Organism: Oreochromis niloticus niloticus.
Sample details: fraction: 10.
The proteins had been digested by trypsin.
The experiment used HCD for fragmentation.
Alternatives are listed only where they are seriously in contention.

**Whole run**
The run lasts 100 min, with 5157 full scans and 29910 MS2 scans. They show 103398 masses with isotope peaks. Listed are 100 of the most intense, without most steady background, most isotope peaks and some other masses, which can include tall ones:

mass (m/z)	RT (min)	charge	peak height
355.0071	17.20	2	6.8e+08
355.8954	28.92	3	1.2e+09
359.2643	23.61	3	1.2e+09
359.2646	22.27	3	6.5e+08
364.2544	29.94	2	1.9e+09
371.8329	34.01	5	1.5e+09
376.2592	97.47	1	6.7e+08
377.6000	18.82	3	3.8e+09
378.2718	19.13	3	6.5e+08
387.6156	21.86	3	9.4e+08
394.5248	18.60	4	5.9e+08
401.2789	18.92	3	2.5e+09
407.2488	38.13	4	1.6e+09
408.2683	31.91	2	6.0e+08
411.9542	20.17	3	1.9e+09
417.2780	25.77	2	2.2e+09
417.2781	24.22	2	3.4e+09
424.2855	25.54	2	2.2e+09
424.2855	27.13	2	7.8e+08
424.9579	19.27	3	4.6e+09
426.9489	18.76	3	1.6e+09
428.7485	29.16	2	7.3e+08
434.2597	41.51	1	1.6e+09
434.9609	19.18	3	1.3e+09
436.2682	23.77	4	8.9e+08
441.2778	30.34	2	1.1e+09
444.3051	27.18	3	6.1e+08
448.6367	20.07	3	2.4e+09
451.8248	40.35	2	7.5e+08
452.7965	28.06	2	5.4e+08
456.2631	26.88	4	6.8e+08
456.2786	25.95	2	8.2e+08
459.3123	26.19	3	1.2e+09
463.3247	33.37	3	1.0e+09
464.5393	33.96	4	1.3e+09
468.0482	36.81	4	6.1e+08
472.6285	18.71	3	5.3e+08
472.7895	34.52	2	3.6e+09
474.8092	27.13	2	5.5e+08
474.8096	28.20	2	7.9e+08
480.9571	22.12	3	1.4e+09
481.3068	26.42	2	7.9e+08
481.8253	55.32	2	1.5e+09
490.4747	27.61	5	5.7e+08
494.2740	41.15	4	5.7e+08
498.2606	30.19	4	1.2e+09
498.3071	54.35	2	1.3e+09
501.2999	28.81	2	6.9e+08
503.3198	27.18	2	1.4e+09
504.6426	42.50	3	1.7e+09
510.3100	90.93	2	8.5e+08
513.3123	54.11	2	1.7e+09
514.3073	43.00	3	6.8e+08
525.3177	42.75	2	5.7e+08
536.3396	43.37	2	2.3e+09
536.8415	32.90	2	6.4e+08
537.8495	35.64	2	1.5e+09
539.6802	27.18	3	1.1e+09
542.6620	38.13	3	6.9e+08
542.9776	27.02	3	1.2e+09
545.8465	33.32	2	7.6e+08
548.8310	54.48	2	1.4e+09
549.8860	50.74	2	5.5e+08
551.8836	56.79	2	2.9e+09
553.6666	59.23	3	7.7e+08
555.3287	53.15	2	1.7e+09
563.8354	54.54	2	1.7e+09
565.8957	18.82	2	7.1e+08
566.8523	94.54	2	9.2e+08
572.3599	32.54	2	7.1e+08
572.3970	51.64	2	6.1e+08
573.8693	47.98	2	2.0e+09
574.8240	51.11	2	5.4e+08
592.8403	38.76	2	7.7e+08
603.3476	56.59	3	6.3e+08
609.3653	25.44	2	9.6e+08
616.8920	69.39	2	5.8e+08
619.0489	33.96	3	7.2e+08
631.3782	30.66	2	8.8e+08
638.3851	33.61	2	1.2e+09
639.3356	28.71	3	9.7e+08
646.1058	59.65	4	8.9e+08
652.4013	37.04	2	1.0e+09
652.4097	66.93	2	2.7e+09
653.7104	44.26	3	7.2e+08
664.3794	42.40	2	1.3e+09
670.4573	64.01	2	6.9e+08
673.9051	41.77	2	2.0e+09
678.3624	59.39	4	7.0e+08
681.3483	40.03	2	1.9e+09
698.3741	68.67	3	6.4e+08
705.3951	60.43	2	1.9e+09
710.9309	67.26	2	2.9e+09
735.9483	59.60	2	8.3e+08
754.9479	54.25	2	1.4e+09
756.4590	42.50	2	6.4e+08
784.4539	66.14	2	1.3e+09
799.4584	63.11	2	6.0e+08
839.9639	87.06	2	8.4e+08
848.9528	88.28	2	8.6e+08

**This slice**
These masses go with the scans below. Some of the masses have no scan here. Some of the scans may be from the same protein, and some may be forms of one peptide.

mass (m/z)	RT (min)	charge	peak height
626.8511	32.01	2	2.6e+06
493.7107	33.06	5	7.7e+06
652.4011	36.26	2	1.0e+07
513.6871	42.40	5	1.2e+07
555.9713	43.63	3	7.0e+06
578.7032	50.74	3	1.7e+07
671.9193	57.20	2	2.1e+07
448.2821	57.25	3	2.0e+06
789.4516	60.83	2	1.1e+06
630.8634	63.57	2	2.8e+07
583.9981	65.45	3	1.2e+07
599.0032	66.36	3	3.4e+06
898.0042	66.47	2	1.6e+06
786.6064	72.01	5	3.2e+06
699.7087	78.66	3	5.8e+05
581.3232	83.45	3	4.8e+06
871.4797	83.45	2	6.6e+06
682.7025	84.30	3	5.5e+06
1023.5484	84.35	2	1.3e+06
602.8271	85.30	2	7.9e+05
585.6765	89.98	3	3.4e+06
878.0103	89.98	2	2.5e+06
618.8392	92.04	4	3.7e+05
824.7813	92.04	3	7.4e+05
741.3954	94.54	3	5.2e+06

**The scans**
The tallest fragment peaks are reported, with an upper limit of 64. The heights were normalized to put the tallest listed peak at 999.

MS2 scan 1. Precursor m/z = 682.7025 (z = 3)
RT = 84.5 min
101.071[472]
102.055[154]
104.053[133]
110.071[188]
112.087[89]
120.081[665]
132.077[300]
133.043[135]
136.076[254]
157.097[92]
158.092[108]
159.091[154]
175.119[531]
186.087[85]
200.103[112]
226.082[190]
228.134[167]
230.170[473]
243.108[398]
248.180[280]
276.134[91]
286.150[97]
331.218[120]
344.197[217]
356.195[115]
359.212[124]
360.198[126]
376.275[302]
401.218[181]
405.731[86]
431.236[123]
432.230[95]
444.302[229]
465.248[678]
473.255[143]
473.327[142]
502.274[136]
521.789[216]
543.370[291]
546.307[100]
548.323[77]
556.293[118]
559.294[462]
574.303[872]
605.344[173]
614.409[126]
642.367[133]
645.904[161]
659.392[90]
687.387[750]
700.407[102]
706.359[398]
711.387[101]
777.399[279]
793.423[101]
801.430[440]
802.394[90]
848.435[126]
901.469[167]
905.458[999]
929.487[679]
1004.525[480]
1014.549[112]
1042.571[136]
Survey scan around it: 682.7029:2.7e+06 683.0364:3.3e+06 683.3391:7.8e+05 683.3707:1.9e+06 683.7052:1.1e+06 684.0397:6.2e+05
Fragment matches: y1 +R = 175.12 | y3 +GQ = 360.20 | y4 +A = 431.24 | y5 +A = 502.27 | y6 +G = 559.29 | y7 +F = 706.36 | y8 +A = 777.40 | y9 +A = 848.44 | y10 +G = 905.46 | y11 +V = 1004.53 | b1 +(tmt)-E = 359.21 | b2 +N = 473.26 | b3 +T = 574.30 | b4 +I = 687.39 | b5 +N = 801.43 | b6 +Q = 929.49 | b7 +L = 1042.57 | y1-NH3 = 158.09 | y2-NH3 = 286.15 | b3-H2O = 556.29 | a1 = 331.22 | a3 = 546.31 | a4 = 659.39 | VG internal = 157.10 | GQ internal = 186.09 | GAA internal = 200.10 | IN internal = 228.13 | NQ internal = 243.11 | AFG internal = 276.13 | INQ internal = 356.20 | immonium Q = 101.07 | immonium E = 102.06 | immonium R-NH3 = 112.09 | immonium F = 120.08 | cleaved tag = 230.17
Candidate: (tmt)-ENTINQLVGAAFGAAGQR
Probability correct: 0.50
Also possible: (tmt)-ENTLNQLVGAAFGAAGQR, 0.50
From: Methylmalonate-semialdehyde/malonate-semialdehyde dehydrogenase [acylating], mitochondrial (ALDH6A1, A0A669EMA6)

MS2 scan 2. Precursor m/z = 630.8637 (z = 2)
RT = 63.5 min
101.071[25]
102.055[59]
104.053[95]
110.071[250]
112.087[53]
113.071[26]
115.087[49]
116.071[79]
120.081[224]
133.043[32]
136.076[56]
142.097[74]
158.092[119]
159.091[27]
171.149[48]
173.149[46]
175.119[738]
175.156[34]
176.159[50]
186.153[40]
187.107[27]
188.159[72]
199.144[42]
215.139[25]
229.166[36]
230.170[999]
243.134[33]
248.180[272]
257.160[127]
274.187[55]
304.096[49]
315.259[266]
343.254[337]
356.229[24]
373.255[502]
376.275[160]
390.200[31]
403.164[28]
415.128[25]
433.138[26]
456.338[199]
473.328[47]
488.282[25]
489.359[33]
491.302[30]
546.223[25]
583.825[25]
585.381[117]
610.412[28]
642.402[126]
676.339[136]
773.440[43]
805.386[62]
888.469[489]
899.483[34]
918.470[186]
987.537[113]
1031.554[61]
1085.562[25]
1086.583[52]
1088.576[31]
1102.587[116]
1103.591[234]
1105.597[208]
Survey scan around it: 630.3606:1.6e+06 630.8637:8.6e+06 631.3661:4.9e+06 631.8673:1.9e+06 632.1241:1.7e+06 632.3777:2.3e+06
Fragment matches: y1 +R = 175.12 | y2 +V = 274.19 | y3 +V = 373.26 | y4 +D = 488.28 | y6 +GM = 676.34 | y7 +E = 805.39 | y8 +L = 918.47 | b1 +(tmt)-I = 343.25 | b2 +L = 456.34 | b3 +E = 585.38 | b4 +G = 642.40 | b5 +M = 773.44 | b6 +D = 888.47 | b7 +V = 987.54 | y1-NH3 = 158.09 | y2-NH3 = 257.16 | y3-NH3 = 356.23 | a1 = 315.26 | VV-CO internal = 171.15 | VV internal = 199.14 | LE-CO internal = 215.14 | LE internal = 243.13 | GMD internal = 304.10 | GMDV internal = 403.16 | EGMD internal = 433.14 | immonium E = 102.06 | immonium M = 104.05 | immonium R-NH3 = 112.09 | cleaved tag = 230.17
Candidate: (tmt)-ILEGMDVVR
Probability correct: 0.99
From: Peptidyl-prolyl cis-trans isomerase (PPIB, A0A669CTB8)

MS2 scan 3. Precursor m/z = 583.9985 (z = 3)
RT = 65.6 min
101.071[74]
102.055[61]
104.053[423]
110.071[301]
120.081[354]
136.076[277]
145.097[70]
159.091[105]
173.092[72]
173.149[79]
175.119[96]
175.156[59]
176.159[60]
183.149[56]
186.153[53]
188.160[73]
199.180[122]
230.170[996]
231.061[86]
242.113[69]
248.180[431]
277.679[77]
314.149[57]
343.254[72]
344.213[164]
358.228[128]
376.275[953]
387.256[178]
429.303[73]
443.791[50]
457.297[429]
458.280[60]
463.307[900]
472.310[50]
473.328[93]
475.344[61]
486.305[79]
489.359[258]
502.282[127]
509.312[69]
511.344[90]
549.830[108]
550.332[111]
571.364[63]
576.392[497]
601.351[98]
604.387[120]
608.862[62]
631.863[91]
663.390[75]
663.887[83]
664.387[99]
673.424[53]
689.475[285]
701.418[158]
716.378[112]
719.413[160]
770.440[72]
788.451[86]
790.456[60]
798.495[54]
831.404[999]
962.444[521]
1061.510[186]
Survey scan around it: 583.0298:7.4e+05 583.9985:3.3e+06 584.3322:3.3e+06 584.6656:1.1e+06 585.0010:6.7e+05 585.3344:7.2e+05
Fragment matches: y1 +K(tmt) = 376.28 | y2 +S = 463.31 | y3 +L = 576.39 | y4 +L = 689.48 | b1 +(tmt)-Q = 358.23 | b3 +SG = 502.28 | b4 +V = 601.35 | b5 +D = 716.38 | b6 +D = 831.40 | b7 +M = 962.44 | b8 +V = 1061.51 | DD internal = 231.06 | immonium Q = 101.07 | immonium M = 104.05 | cleaved tag = 230.17
Candidate: (tmt)-QSGVDDMVLLSK(tmt)
Probability correct: 0.99
From: Osteoclast-stimulating factor 1 (MYO1F, I3JUV4)
Looks chimeric with: (tmt)-NLPFSATADDLK(tmt), charge 3, m/z 584.00; its peaks: b2 = 457.30 | y2 = 489.36 | y3 = 604.39 | b4 = 701.42 | y4 = 719.41 | b5 = 788.45 | y5 = 790.46

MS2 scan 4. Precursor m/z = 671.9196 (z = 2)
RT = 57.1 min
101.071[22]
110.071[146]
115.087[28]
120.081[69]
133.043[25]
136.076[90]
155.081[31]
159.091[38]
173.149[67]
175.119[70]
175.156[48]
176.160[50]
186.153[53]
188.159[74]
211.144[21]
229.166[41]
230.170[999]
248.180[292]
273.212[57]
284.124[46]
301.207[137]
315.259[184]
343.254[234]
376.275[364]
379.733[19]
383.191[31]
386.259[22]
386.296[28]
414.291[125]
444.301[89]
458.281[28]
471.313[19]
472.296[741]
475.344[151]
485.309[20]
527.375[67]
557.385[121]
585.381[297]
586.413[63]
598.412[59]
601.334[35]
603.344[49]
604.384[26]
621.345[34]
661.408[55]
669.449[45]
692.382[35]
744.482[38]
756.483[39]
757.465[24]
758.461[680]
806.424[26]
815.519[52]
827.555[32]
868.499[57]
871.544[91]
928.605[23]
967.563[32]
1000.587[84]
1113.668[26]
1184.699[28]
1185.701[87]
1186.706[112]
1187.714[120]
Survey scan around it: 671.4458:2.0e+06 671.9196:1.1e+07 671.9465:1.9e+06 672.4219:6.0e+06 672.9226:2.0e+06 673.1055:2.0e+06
Fragment matches: y1 +K(tmt) = 376.28 | y2 +V = 475.34 | y3 +E = 604.38 | y4 +G = 661.41 | y5 +P = 758.46 | y5^2 = 379.73 | y6 +I = 871.54 | y7 +E = 1000.59 | b1 +(tmt)-I = 343.25 | b2 +E = 472.30 | b3 +I = 585.38 | b6 +PGE = 868.50 | b7 +V = 967.56 | a1 = 315.26 | a2 = 444.30 | a3 = 557.39 | PG internal = 155.08 | IP internal = 211.14 | PGE internal = 284.12 | PGEV internal = 383.19 | cleaved tag = 230.17
Candidate: (tmt)-IEIPGEVK(tmt)
Probability correct: 0.99
From: Retinal dehydrogenase 2 (S4UVT2)

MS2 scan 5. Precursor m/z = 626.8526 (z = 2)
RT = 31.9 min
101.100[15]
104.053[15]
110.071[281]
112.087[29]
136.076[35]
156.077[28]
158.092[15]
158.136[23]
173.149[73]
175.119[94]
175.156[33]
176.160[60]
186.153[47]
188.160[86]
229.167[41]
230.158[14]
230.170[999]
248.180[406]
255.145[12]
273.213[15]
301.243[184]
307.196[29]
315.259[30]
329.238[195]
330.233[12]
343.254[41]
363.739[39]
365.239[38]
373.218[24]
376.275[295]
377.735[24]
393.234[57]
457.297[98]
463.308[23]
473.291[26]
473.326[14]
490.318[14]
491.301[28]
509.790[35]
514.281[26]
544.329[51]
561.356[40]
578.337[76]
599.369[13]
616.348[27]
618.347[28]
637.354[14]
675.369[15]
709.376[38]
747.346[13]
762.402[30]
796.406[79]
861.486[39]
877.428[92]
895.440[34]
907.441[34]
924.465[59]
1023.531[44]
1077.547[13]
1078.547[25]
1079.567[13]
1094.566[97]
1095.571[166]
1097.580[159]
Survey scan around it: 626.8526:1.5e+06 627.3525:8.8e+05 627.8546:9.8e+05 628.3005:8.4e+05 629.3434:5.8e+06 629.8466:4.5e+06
Fragment matches: y1 +K(tmt) = 376.28 | y2 +D = 491.30 | y3 +S = 578.34 | y4 +M = 709.38 | y6 +TN = 924.47 | b1 +(tmt)-V = 329.24 | b3 +TN = 544.33 | b4 +M = 675.37 | b5 +S = 762.40 | b6 +D = 877.43 | y2-H2O = 473.29 | y6-NH3 = 907.44 | a1 = 301.24 | immonium M = 104.05 | cleaved tag = 230.17
Candidate: (tmt)-VTNMSDK(tmt)
Probability correct: 0.35
Also possible: (tmt)-TVNMSDK(tmt), 0.05

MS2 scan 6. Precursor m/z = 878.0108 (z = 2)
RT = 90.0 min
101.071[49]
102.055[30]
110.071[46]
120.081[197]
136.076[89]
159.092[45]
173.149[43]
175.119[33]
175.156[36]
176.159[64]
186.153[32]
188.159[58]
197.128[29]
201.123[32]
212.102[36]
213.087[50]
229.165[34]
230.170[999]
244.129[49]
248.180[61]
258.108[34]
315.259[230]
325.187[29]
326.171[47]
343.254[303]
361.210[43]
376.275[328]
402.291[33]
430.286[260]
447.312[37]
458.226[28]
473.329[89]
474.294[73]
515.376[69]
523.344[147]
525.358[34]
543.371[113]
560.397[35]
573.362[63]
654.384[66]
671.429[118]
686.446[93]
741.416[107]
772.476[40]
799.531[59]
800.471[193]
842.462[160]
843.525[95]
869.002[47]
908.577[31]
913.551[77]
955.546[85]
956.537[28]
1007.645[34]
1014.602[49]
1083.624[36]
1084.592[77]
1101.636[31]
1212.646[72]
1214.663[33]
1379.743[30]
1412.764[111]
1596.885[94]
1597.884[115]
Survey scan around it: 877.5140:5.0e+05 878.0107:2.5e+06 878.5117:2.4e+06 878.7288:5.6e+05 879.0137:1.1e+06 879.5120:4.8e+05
Fragment matches: y1 +K(tmt) = 376.28 | y2 +F = 523.34 | y3 +M = 654.38 | y4 +S = 741.42 | y5 +T = 842.46 | y6 +I = 955.55 | y7 +E = 1084.59 | y8 +Q = 1212.65 | y10 +SI = 1412.76 | b1 +(tmt)-I = 343.25 | b2 +S = 430.29 | b3 +I = 543.37 | b4 +Q = 671.43 | b5 +E = 800.47 | b6 +I = 913.55 | b7 +T = 1014.60 | b8 +S = 1101.64 | b10 +MF = 1379.74 | b3-H2O = 525.36 | b8-H2O = 1083.62 | b9-H2O = 1214.66 | a1 = 315.26 | a2 = 402.29 | a3 = 515.38 | a5 = 772.48 | parent-H2O^2 = 869.00 | SI internal = 201.12 | QE internal = 258.11 | SIQE internal = 458.23 | immonium Q = 101.07 | immonium E = 102.06 | immonium F = 120.08 | cleaved tag = 230.17
Candidate: (tmt)-ISIQEITSMFK(tmt)
Probability correct: 0.99
From: Caspase-6 (CASP6, A0A669FAP8)

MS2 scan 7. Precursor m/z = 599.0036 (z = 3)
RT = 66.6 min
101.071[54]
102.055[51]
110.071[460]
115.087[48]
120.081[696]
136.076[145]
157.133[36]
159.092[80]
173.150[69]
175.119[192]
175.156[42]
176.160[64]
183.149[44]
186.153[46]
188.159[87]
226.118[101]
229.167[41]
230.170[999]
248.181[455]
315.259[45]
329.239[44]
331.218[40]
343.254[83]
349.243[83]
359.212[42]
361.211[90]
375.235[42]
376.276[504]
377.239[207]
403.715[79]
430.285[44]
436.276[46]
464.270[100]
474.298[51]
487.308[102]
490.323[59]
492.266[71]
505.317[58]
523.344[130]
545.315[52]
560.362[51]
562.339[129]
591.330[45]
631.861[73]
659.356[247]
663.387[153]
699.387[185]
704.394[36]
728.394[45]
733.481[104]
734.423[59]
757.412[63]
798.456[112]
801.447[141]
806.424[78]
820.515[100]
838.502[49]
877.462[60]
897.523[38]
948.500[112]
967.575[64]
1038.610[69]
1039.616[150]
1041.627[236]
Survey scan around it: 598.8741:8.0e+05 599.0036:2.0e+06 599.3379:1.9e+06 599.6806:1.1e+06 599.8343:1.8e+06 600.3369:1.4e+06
Fragment matches: y1 +K(tmt) = 376.28 | y2 +E = 505.32 | y3 +G = 562.34 | y4 +T = 663.39 | y5 +A = 734.42 | b1 +(tmt)-T = 331.22 | b2 +V = 430.29 | b3 +D = 545.32 | b4 +N = 659.36 | b5 +F = 806.42 | b6 +A = 877.46 | b7 +A = 948.50 | y2-H2O = 487.31 | immonium E = 102.06 | immonium F = 120.08 | cleaved tag = 230.17
Candidate: (tmt)-TVDNFAALATGEK(tmt)
Probability correct: 0.99
From: Peptidyl-prolyl cis-trans isomerase (PPIB, A0A669CTB8)

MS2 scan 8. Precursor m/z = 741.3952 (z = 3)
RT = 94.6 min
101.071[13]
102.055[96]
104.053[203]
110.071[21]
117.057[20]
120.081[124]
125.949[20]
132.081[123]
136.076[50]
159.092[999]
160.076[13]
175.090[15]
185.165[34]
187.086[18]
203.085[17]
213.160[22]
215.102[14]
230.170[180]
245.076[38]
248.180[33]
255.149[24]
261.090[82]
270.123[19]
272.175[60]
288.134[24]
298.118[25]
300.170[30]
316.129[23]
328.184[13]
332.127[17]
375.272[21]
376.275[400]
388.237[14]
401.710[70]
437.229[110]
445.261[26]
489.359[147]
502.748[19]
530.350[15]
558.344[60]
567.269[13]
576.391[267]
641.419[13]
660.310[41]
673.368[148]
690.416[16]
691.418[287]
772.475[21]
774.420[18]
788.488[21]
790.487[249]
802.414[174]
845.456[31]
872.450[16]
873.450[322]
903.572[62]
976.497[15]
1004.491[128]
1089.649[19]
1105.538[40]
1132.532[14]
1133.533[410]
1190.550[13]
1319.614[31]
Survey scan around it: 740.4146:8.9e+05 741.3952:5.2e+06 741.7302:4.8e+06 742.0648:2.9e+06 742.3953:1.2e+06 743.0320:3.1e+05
Fragment matches: y1 +K(tmt) = 376.28 | y2 +L = 489.36 | y3 +S = 576.39 | y4 +D = 691.42 | y5 +V = 790.49 | y6 +L = 903.57 | y7 +W = 1089.65 | b2 +(tmt)-GT = 388.24 | b3 +G = 445.26 | b4 +L = 558.34 | b5 +D = 673.37 | b6 +E = 802.41 | b7 +A = 873.45 | b8 +M = 1004.49 | b9 +E = 1133.53 | b10 +W = 1319.61 | y5-H2O = 772.48 | a4 = 530.35 | a6 = 774.42 | a7 = 845.46 | a8 = 976.50 | a9 = 1105.54 | AM-CO internal = 175.09 | LV-CO internal = 185.17 | AM internal = 203.09 | LV internal = 213.16 | VD internal = 215.10 | DE internal = 245.08 | ME internal = 261.09 | WL-CO internal = 272.18 | EW-CO internal = 288.13 | EW-H2O internal = 298.12 | WL internal = 300.17 | EW internal = 316.13 | LVD internal = 328.18 | EAM internal = 332.13 | immonium E = 102.06 | immonium M = 104.05 | immonium W = 159.09 | cleaved tag = 230.17
Candidate: (tmt)-GTGLDEAMEWLVDSLK(tmt)
Probability correct: 0.99
From: ADP-ribosylation factor-like protein 1 (ARL1, I3JUC4)

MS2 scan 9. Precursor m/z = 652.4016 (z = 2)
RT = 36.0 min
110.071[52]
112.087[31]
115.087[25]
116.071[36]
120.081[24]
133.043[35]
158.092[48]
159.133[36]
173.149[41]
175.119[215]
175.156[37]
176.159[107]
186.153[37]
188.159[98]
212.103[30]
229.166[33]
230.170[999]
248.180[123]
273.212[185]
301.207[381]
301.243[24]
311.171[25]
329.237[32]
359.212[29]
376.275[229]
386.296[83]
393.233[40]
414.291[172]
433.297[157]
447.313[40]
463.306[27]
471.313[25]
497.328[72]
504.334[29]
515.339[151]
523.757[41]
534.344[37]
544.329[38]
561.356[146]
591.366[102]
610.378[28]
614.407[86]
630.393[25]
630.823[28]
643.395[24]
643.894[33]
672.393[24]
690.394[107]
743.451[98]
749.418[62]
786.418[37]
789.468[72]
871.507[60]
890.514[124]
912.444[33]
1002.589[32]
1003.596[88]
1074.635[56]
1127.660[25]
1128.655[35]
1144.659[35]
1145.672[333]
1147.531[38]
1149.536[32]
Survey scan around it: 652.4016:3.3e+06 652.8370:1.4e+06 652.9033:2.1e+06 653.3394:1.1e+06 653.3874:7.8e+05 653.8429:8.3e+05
Fragment matches: y1 +K(tmt) = 376.28 | y2 +G = 433.30 | y3 +Q = 561.36 | y4 +E = 690.39 | y5 +V = 789.47 | y6 +T = 890.51 | y7 +I = 1003.60 | b1 +(tmt)-A = 301.21 | b2 +I = 414.29 | b3 +T = 515.34 | b4 +V = 614.41 | b5 +E = 743.45 | b6 +Q = 871.51 | y3-NH3 = 544.33 | y4-H2O = 672.39 | b3-H2O = 497.33 | a1 = 273.21 | a2 = 386.30 | parent-H2O^2 = 643.40 | parent-NH3^2 = 643.89 | cleaved tag = 230.17
Candidate: (tmt)-AITVEQGK(tmt)
Probability correct: 0.99
From: Methylmalonate-semialdehyde/malonate-semialdehyde dehydrogenase [acylating], mitochondrial (ALDH6A1, A0A669EMA6)

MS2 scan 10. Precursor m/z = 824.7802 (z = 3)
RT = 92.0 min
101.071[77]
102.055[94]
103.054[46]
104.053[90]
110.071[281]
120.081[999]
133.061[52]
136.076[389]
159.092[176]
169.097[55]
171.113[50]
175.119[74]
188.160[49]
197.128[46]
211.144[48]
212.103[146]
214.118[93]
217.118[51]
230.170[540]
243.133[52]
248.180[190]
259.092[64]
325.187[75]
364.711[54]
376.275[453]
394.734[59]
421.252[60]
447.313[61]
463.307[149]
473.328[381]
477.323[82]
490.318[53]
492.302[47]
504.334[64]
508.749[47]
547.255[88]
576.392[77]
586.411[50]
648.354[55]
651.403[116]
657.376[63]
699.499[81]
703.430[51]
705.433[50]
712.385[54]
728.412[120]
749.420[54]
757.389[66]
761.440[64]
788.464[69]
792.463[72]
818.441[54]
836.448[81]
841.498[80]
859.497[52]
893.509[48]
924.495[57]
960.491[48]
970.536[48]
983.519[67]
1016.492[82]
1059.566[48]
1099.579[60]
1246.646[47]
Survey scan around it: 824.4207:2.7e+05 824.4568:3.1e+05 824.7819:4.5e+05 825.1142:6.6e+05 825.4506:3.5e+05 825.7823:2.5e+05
Fragment matches: y1 +K(tmt) = 376.28 | y2 +S = 463.31 | y3 +I = 576.39 | y4 +E = 705.43 | y5 +S = 792.46 | y6 +T = 893.51 | b4 = 657.38 | b5 +A = 728.41 | b6 +I = 841.50 | b7 +E = 970.54 | b8 +E = 1099.58 | b9 +F = 1246.65 | immonium Q = 101.07 | immonium E = 102.06 | immonium F = 120.08 | immonium Y = 136.08 | cleaved tag = 230.17
Candidate: (tmt)-IDAQAIEEFYGLTSEISK(tmt)
Probability correct: 0.99
From: ubiquitinyl hydrolase 1 (usp12a, A0A669C122)

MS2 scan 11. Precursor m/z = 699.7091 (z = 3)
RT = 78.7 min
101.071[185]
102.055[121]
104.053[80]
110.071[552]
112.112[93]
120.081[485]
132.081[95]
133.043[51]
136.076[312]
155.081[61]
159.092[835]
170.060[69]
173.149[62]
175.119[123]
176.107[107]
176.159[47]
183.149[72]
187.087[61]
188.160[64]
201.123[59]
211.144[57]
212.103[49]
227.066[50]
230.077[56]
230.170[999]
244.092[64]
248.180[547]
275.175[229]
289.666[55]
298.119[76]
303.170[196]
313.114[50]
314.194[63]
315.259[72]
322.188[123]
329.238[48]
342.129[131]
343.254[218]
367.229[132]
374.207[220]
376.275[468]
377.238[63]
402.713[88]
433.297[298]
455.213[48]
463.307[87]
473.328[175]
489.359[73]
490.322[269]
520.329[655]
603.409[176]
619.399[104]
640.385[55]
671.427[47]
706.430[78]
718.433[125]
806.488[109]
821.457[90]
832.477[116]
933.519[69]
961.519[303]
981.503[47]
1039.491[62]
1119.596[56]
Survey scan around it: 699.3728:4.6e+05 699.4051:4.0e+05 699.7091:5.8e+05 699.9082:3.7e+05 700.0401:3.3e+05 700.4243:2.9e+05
Fragment matches: y1 +K(tmt) = 376.28 | y2 +G = 433.30 | y3 +S = 520.33 | y4 +V = 619.40 | y5 +S = 706.43 | y6 +D = 821.46 | b1 +(tmt)-I = 343.25 | b2 +F = 490.32 | b3 +I = 603.41 | b4 +N(deam) = 718.43 | b5 +N = 832.48 | b6 +E = 961.52 | a1 = 315.26 | a6 = 933.52 | N(deam)N internal = 230.08 | NE internal = 244.09 | immonium Q = 101.07 | immonium E = 102.06 | immonium F = 120.08 | immonium W = 159.09 | cleaved tag = 230.17
Candidate: (tmt)-IFIN(deam)NEWQDSVSGK(tmt) with an M+1 precursor
Probability correct: 0.90
From: Retinal dehydrogenase 2 (S4UVT2)

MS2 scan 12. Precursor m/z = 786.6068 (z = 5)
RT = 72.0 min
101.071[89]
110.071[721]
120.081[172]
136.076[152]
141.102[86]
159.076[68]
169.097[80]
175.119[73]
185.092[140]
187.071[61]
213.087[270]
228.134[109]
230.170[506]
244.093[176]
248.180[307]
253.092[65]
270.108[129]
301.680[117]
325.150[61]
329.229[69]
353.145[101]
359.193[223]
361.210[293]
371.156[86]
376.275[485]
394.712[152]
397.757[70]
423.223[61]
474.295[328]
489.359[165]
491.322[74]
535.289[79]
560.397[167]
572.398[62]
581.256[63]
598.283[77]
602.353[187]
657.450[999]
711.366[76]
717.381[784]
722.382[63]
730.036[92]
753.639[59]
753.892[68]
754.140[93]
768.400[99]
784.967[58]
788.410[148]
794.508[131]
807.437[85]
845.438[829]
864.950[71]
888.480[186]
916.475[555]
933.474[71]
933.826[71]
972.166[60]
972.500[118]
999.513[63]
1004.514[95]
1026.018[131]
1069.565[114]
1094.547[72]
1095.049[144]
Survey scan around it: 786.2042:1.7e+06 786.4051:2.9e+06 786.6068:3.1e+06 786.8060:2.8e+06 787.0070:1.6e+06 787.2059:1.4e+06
Fragment matches: y1 +K(tmt) = 376.28 | y2 +I = 489.36 | y3 +A = 560.40 | y4 +P = 657.45 | y4^2 = 329.23 | y5 +H = 794.51 | y5^2 = 397.76 | y7 +C(cam)D = 1069.57 | y7^2 = 535.29 | y10^2 +NFI = 722.38 | y12^2 +AV = 807.44 | y13^2 +N(deam) = 864.95 | y14^2 +H = 933.47 | y16^2 +GQ = 1026.02 | y17^2 +H = 1094.55 | y17^3 = 730.04 | y23^3 = 933.83 | y24^3 +D = 972.17 | y25^3 +P = 1004.51 | b1 +(tmt)-M = 361.21 | b2 +L = 474.30 | b3 +Q = 602.35 | b4 +D = 717.38 | b5 +A = 788.41 | b6 +G = 845.44 | b7 +A = 916.48 | a7 = 888.48 | AP-CO internal = 141.10 | GT internal = 159.08 | AP internal = 169.10 | PD-CO internal = 185.09 | DA internal = 187.07 | PD internal = 213.09 | LN internal = 228.13 | QD internal = 244.09 | HN(deam) internal = 253.09 | PDG internal = 270.11 | PDGT internal = 371.16 | PDGTLN internal = 598.28 | immonium Q = 101.07 | immonium H = 110.07 | immonium F = 120.08 | cleaved tag = 230.17 | y24^3+i = 972.50 | y17^2+i = 1095.05
Candidate: (tmt)-MLQDAGAPDGTLNIIHGQHN(deam)AVNFIC(cam)DHPAIK(tmt) with an M+2 precursor
Probability correct: 0.80
Also possible: (tmt)-MLQDAGAPDGTLNIIHGQHNAVN(deam)FIC(cam)DHPAIK(tmt) with an M+2 precursor, 0.10
From: Methylmalonate-semialdehyde/malonate-semialdehyde dehydrogenase [acylating], mitochondrial (ALDH6A1, A0A669EMA6)

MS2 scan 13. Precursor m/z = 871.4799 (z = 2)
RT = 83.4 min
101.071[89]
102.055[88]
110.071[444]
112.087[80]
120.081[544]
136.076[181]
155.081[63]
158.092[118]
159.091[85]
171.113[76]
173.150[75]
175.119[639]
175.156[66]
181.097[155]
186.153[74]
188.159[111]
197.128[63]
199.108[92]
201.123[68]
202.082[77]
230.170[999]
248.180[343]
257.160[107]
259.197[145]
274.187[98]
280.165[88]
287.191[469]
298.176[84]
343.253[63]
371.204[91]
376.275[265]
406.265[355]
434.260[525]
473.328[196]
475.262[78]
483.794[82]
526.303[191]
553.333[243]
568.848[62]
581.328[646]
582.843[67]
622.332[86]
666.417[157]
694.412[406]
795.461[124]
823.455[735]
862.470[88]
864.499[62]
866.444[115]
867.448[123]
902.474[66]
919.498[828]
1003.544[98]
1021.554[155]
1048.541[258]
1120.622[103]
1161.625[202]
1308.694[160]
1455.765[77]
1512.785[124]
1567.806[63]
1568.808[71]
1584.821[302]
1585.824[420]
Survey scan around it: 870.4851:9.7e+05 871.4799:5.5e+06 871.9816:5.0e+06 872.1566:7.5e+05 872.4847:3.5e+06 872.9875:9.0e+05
Fragment matches: y1 +R = 175.12 | y2 +V = 274.19 | y4 +SN = 475.26 | y5 +F = 622.33 | y8 +PTV = 919.50 | y9 +E = 1048.54 | y10 +I = 1161.63 | y11 +F = 1308.69 | y12 +F = 1455.77 | b1 +(tmt)-G = 287.19 | b2 +F = 434.26 | b3 +F = 581.33 | b4 +I = 694.41 | b5 +E = 823.46 | b7 +PT = 1021.55 | b8 +V = 1120.62 | y1-NH3 = 158.09 | y2-NH3 = 257.16 | y3-NH3 = 371.20 | y8-NH3 = 902.47 | b7-H2O = 1003.54 | a1 = 259.20 | a2 = 406.27 | a3 = 553.33 | a4 = 666.42 | a5 = 795.46 | parent-H2O^2 = 862.47 | PT-CO internal = 171.11 | PT-H2O internal = 181.10 | PT internal = 199.11 | TV internal = 201.12 | SN internal = 202.08 | PTV-H2O internal = 280.17 | PTV internal = 298.18 | immonium E = 102.06 | immonium R-NH3 = 112.09 | immonium F = 120.08 | cleaved tag = 230.17
Candidate: (tmt)-GFFIEPTVFSNVR
Probability correct: 0.99
From: Retinal dehydrogenase 2 (S4UVT2)

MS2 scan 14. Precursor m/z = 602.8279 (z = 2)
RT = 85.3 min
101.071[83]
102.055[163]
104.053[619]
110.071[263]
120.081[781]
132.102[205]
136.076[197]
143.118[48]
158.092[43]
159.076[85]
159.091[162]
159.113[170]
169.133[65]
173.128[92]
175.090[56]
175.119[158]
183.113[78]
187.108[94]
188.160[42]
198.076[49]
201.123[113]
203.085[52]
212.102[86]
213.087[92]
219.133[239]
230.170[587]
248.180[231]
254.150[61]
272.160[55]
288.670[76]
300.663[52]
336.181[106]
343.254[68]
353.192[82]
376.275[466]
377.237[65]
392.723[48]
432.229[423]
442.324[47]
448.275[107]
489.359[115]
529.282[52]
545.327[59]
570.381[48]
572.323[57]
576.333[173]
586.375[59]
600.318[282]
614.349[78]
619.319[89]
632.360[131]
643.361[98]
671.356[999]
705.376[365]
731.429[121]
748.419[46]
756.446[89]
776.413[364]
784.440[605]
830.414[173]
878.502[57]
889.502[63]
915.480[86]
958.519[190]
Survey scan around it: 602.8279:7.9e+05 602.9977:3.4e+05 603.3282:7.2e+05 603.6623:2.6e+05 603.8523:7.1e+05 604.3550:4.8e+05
Fragment matches: y1 +L = 132.10 | y2 +S = 219.13 | b2 +(tmt)-SD = 432.23 | b3 +P = 529.28 | b4 +A = 600.32 | b5 +A = 671.36 | b6 +L = 784.44 | b7 +M = 915.48 | y2-H2O = 201.12 | y3-H2O = 272.16 | a4 = 572.32 | a5 = 643.36 | a6 = 756.45 | immonium M = 104.05 | cleaved tag = 230.17
Candidate: (tmt)-SDPAALMASL
Probability correct: 0.99
From: Retinal dehydrogenase 2 (S4UVT2)

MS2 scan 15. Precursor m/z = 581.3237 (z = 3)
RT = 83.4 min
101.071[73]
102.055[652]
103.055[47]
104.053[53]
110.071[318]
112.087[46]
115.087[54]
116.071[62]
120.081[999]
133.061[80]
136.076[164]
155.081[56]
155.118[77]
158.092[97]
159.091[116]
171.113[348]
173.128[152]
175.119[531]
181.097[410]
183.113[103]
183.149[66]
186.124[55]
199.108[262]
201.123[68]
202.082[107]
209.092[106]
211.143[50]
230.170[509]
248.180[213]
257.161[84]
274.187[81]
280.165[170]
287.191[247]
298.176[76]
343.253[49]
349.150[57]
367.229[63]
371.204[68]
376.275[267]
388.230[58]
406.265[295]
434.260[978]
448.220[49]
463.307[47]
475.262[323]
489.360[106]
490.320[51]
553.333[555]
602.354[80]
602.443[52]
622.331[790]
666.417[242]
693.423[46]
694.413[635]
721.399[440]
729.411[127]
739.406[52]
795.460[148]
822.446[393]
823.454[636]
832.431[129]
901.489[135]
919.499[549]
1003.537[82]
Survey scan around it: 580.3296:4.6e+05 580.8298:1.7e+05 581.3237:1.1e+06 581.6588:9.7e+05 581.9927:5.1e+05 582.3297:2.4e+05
Same neutral mass as scan 13, at another charge and at about the same time. Recurring here: scan 13's b2, b4, b5, y1, y2, y4, y5 and y8.
Fragment matches: y1 +R = 175.12 | y2 +V = 274.19 | y3 +N = 388.23 | y4 +S = 475.26 | y5 +F = 622.33 | y6 +V = 721.40 | y7 +T = 822.45 | y8 +P = 919.50 | b1 +(tmt)-G = 287.19 | b2 +F = 434.26 | b4 +FI = 694.41 | b5 +E = 823.45 | y1-NH3 = 158.09 | y2-NH3 = 257.16 | y3-NH3 = 371.20 | y8-H2O = 901.49 | b7-H2O = 1003.54 | a2 = 406.27 | a3 = 553.33 | a4 = 666.42 | a5 = 795.46 | PT-CO internal = 171.11 | TV-CO internal = 173.13 | PT-H2O internal = 181.10 | TV-H2O internal = 183.11 | PT internal = 199.11 | TV internal = 201.12 | SN internal = 202.08 | PTV-H2O internal = 280.17 | PTV internal = 298.18 | FSN internal = 349.15 | VFSN internal = 448.22 | immonium E = 102.06 | immonium R-NH3 = 112.09 | immonium F = 120.08 | cleaved tag = 230.17
Candidate: (tmt)-GFFIEPTVFSNVR
Probability correct: 0.99
From: Retinal dehydrogenase 2 (S4UVT2)

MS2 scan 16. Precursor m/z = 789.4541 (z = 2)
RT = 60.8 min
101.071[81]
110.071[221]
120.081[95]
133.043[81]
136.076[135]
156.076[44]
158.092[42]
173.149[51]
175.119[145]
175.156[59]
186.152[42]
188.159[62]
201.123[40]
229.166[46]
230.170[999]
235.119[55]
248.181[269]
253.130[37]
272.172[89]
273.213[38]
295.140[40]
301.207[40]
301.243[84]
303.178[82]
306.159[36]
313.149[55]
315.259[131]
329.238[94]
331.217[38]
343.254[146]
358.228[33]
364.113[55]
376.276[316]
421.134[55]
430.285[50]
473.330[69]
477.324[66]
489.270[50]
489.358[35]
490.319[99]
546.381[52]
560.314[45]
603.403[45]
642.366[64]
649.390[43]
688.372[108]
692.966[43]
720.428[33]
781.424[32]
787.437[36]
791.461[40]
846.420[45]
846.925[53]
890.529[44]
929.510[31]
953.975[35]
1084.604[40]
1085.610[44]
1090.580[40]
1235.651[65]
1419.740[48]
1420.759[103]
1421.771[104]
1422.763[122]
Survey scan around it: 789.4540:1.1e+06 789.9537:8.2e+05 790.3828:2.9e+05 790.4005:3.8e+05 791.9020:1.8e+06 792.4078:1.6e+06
Fragment matches: y1 +K(tmt) = 376.28 | y2 +L = 489.36 | y3 +C(cam) = 649.39 | y4 +A = 720.43 | y5 +A = 791.46 | y6 +V = 890.53 | y9 +TED = 1235.65 | b1 +(tmt)-I = 343.25 | b4 +TED = 688.37 | b5 +V = 787.44 | b7 +AA = 929.51 | a1 = 315.26 | immonium C(cam) = 133.04 | cleaved tag = 230.17
Candidate: (tmt)-ITEDVAAC(cam)LK(tmt)
Probability correct: 0.99
From: beta-N-acetylhexosaminidase (HEXD, A0A669D174)

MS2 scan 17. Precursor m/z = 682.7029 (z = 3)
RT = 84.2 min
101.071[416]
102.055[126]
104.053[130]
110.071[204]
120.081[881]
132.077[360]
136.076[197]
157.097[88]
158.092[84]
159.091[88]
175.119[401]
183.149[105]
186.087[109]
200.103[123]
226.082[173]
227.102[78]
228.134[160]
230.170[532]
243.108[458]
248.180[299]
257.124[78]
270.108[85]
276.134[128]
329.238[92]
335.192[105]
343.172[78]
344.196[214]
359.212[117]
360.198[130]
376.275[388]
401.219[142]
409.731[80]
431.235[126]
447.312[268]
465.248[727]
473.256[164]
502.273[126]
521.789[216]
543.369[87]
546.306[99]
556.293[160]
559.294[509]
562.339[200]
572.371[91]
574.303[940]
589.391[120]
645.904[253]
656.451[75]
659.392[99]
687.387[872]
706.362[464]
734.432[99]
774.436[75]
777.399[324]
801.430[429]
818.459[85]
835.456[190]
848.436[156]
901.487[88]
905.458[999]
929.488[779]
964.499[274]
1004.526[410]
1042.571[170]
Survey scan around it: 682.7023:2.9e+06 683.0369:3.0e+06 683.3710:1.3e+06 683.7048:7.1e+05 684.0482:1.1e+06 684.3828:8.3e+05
Fragment matches: y1 +R = 175.12 | y3 +GQ = 360.20 | y4 +A = 431.24 | y5 +A = 502.27 | y6 +G = 559.29 | y7 +F = 706.36 | y8 +A = 777.40 | y9 +A = 848.44 | y10 +G = 905.46 | y11 +V = 1004.53 | b1 +(tmt)-E = 359.21 | b2 +N = 473.26 | b3 +T = 574.30 | b4 +I = 687.39 | b5 +N = 801.43 | b6 +Q = 929.49 | b7 +L = 1042.57 | y1-NH3 = 158.09 | y3-NH3 = 343.17 | b3-H2O = 556.29 | a3 = 546.31 | a4 = 659.39 | a6 = 901.49 | VG internal = 157.10 | GQ internal = 186.09 | GAA internal = 200.10 | IN internal = 228.13 | NQ internal = 243.11 | AGQ internal = 257.12 | AFG internal = 276.13 | immonium Q = 101.07 | immonium E = 102.06 | immonium F = 120.08 | cleaved tag = 230.17
Candidate: (tmt)-ENTINQLVGAAFGAAGQR
Probability correct: 0.50
Also possible: (tmt)-ENTLNQLVGAAFGAAGQR, 0.50
From: Methylmalonate-semialdehyde/malonate-semialdehyde dehydrogenase [acylating], mitochondrial (ALDH6A1, A0A669EMA6)

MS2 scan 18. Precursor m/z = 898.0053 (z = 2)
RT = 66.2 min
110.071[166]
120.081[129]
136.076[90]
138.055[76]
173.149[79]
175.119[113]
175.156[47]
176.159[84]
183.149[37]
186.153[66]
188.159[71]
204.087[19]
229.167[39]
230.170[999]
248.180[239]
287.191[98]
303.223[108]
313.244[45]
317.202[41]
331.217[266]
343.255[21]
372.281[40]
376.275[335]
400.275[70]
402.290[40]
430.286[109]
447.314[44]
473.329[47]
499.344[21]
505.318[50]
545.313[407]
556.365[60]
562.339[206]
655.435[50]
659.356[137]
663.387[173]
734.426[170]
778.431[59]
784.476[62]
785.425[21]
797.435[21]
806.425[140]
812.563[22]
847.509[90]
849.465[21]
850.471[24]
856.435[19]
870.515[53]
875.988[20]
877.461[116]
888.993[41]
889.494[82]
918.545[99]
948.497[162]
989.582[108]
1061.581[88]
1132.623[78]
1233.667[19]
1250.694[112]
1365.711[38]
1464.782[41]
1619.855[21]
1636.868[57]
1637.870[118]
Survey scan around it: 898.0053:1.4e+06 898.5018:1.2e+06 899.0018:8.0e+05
Same neutral mass as scan 7, at another charge and at about the same time. Shared peaks include scan 7's b5, b6, b7, y1, y2, y3, y4 and y5.
Fragment matches: y1 +K(tmt) = 376.28 | y2 +E = 505.32 | y3 +G = 562.34 | y4 +T = 663.39 | y5 +A = 734.43 | y6 +L = 847.51 | y7 +A = 918.55 | y8 +A = 989.58 | y10 +NF = 1250.69 | y11 +D = 1365.71 | y12 +V = 1464.78 | b1 +(tmt)-T = 331.22 | b2 +V = 430.29 | b3 +D = 545.31 | b4 +N = 659.36 | b5 +F = 806.43 | b6 +A = 877.46 | b7 +A = 948.50 | b8 +L = 1061.58 | b9 +A = 1132.62 | b10 +T = 1233.67 | a1 = 303.22 | a2 = 402.29 | a5 = 778.43 | a6 = 849.47 | parent-H2O^2 = 888.99 | parent-NH3^2 = 889.49 | immonium F = 120.08 | cleaved tag = 230.17
Candidate: (tmt)-TVDNFAALATGEK(tmt)
Probability correct: 0.99
From: Peptidyl-prolyl cis-trans isomerase (PPIB, A0A669CTB8)

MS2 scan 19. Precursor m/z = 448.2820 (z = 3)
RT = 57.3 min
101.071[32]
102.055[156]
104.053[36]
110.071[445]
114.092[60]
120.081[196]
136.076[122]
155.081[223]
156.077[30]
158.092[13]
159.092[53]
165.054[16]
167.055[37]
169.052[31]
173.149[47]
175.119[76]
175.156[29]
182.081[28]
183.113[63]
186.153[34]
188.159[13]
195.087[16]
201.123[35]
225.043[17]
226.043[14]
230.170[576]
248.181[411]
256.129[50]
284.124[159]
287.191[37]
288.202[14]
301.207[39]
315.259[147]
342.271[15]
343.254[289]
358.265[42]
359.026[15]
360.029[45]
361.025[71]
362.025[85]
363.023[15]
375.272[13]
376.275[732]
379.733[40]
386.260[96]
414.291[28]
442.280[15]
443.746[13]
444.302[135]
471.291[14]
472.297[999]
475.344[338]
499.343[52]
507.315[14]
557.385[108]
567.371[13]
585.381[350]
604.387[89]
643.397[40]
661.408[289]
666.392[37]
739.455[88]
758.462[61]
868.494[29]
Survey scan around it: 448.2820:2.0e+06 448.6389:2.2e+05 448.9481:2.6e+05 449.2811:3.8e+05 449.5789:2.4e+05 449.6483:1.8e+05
The same neutral mass as scan 4, at another charge and at about the same time. Recurring here: that scan's b3, b6, y1, y2, y3, y4, y5 and y5^2.
Fragment matches: y1 +K(tmt) = 376.28 | y2 +V = 475.34 | y3 +E = 604.39 | y4 +G = 661.41 | y5 +P = 758.46 | y5^2 = 379.73 | b1 +(tmt)-I = 343.25 | b2 +E = 472.30 | b3 +I = 585.38 | b5 +PG = 739.46 | b6 +E = 868.49 | y1-H2O = 358.27 | y4-H2O = 643.40 | b3-H2O = 567.37 | a1 = 315.26 | a2 = 444.30 | a3 = 557.39 | parent-H2O^3 = 442.28 | PG internal = 155.08 | PGE internal = 284.12 | immonium E = 102.06 | cleaved tag = 230.17
Candidate: (tmt)-IEIPGEVK(tmt)
Probability correct: 0.99
From: Retinal dehydrogenase 2 (S4UVT2)

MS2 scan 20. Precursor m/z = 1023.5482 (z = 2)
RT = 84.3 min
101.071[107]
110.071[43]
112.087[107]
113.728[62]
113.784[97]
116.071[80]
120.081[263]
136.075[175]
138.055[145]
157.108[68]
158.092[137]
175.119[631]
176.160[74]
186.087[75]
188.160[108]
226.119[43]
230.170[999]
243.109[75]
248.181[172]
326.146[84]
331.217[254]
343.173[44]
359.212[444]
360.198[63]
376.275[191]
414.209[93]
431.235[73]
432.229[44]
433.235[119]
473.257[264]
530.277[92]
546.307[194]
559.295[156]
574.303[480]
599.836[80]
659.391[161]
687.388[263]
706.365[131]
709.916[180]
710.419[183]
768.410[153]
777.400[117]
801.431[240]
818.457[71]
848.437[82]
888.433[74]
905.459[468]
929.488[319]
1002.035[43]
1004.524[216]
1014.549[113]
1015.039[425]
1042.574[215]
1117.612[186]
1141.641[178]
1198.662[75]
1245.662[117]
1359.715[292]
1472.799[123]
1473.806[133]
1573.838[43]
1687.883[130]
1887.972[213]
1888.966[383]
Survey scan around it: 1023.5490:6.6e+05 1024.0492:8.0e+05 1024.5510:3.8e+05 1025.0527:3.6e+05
Fragment matches: y1 +R = 175.12 | y3 +GQ = 360.20 | y4 +A = 431.24 | y6 +GA = 559.30 | y7 +F = 706.37 | y8 +A = 777.40 | y9 +A = 848.44 | y10 +G = 905.46 | y11 +V = 1004.52 | y12 +L = 1117.61 | y13 +Q = 1245.66 | y14 +N = 1359.72 | y15 +I = 1472.80 | y16 +T = 1573.84 | y17 +N = 1687.88 | b1 +(tmt)-E = 359.21 | b2 +N = 473.26 | b3 +T = 574.30 | b4 +I = 687.39 | b5 +N = 801.43 | b6 +Q = 929.49 | b7 +L = 1042.57 | b8 +V = 1141.64 | b9 +G = 1198.66 | y1-H2O = 157.11 | y1-NH3 = 158.09 | y3-NH3 = 343.17 | y4-NH3 = 414.21 | y10-NH3 = 888.43 | a1 = 331.22 | a3 = 546.31 | a4 = 659.39 | parent-H2O^2 = 1014.55 | parent-NH3^2 = 1015.04 | GQ internal = 186.09 | NQ internal = 243.11 | immonium Q = 101.07 | immonium R-NH3 = 112.09 | immonium F = 120.08 | cleaved tag = 230.17 | y15+i = 1473.81
Candidate: (tmt)-ENTINQLVGAAFGAAGQR
Probability correct: 0.50
Also possible: (tmt)-ENTLNQLVGAAFGAAGQR, 0.50
From: Methylmalonate-semialdehyde/malonate-semialdehyde dehydrogenase [acylating], mitochondrial (ALDH6A1, A0A669EMA6)

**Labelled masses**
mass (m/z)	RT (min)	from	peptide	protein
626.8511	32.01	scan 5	(tmt)-VTNMSDK(tmt) (only a guess)	-
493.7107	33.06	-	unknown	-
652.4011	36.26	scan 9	(tmt)-AITVEQGK(tmt)	ALDH6A1
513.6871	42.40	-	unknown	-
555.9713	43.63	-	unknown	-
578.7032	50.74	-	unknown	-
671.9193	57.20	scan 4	(tmt)-IEIPGEVK(tmt)	Retinal dehydrogenase 2 (S4UVT2)
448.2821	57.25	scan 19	(tmt)-IEIPGEVK(tmt)	Retinal dehydrogenase 2 (S4UVT2)
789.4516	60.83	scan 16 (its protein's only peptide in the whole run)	(tmt)-ITEDVAAC(cam)LK(tmt)	HEXD (rests on one peptide)
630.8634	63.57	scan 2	(tmt)-ILEGMDVVR	PPIB
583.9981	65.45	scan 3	(tmt)-QSGVDDMVLLSK(tmt)	MYO1F
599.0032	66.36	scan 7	(tmt)-TVDNFAALATGEK(tmt)	PPIB
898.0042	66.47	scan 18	(tmt)-TVDNFAALATGEK(tmt)	PPIB
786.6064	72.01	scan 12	(tmt)-MLQDAGAPDGTLNIIHGQHN(deam)AVNFIC(cam)DHPAIK(tmt) with an M+2 precursor (uncertain)	ALDH6A1
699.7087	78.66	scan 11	(tmt)-IFIN(deam)NEWQDSVSGK(tmt) with an M+1 precursor	Retinal dehydrogenase 2 (S4UVT2)
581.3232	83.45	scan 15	(tmt)-GFFIEPTVFSNVR	Retinal dehydrogenase 2 (S4UVT2)
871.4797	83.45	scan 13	(tmt)-GFFIEPTVFSNVR	Retinal dehydrogenase 2 (S4UVT2)
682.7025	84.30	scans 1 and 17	(tmt)-ENTINQLVGAAFGAAGQR (I or L uncertain)	ALDH6A1
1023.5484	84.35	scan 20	(tmt)-ENTINQLVGAAFGAAGQR (I or L uncertain)	ALDH6A1
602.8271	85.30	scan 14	(tmt)-SDPAALMASL	Retinal dehydrogenase 2 (S4UVT2)
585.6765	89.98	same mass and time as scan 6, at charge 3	(tmt)-ISIQEITSMFK(tmt)	CASP6
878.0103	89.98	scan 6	(tmt)-ISIQEITSMFK(tmt)	CASP6
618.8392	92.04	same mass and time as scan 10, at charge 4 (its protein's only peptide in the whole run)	(tmt)-IDAQAIEEFYGLTSEISK(tmt)	usp12a (rests on one peptide)
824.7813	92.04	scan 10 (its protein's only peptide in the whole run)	(tmt)-IDAQAIEEFYGLTSEISK(tmt)	usp12a (rests on one peptide)
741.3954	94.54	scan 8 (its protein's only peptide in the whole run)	(tmt)-GTGLDEAMEWLVDSLK(tmt)	ARL1 (rests on one peptide)

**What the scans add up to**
- Scans 1, 9, 12, 17 and 20: 3 peptides of Methylmalonate-semialdehyde/malonate-semialdehyde dehydrogenase [acylating], mitochondrial (ALDH6A1, A0A669EMA6). These scans cover residues 106-113, 208-239 and 283-300 of its 519 residues.
- Scans 2, 7 and 18: 2 peptides of Peptidyl-prolyl cis-trans isomerase (PPIB, A0A669CTB8). These scans cover residues 72-84 and 172-180 of its 216 residues.
- Scans 4, 11, 13, 14, 15 and 19: 4 peptides of Retinal dehydrogenase 2 (S4UVT2). These scans cover residues 6-23, 40-53 and 396-408 of its 518 residues.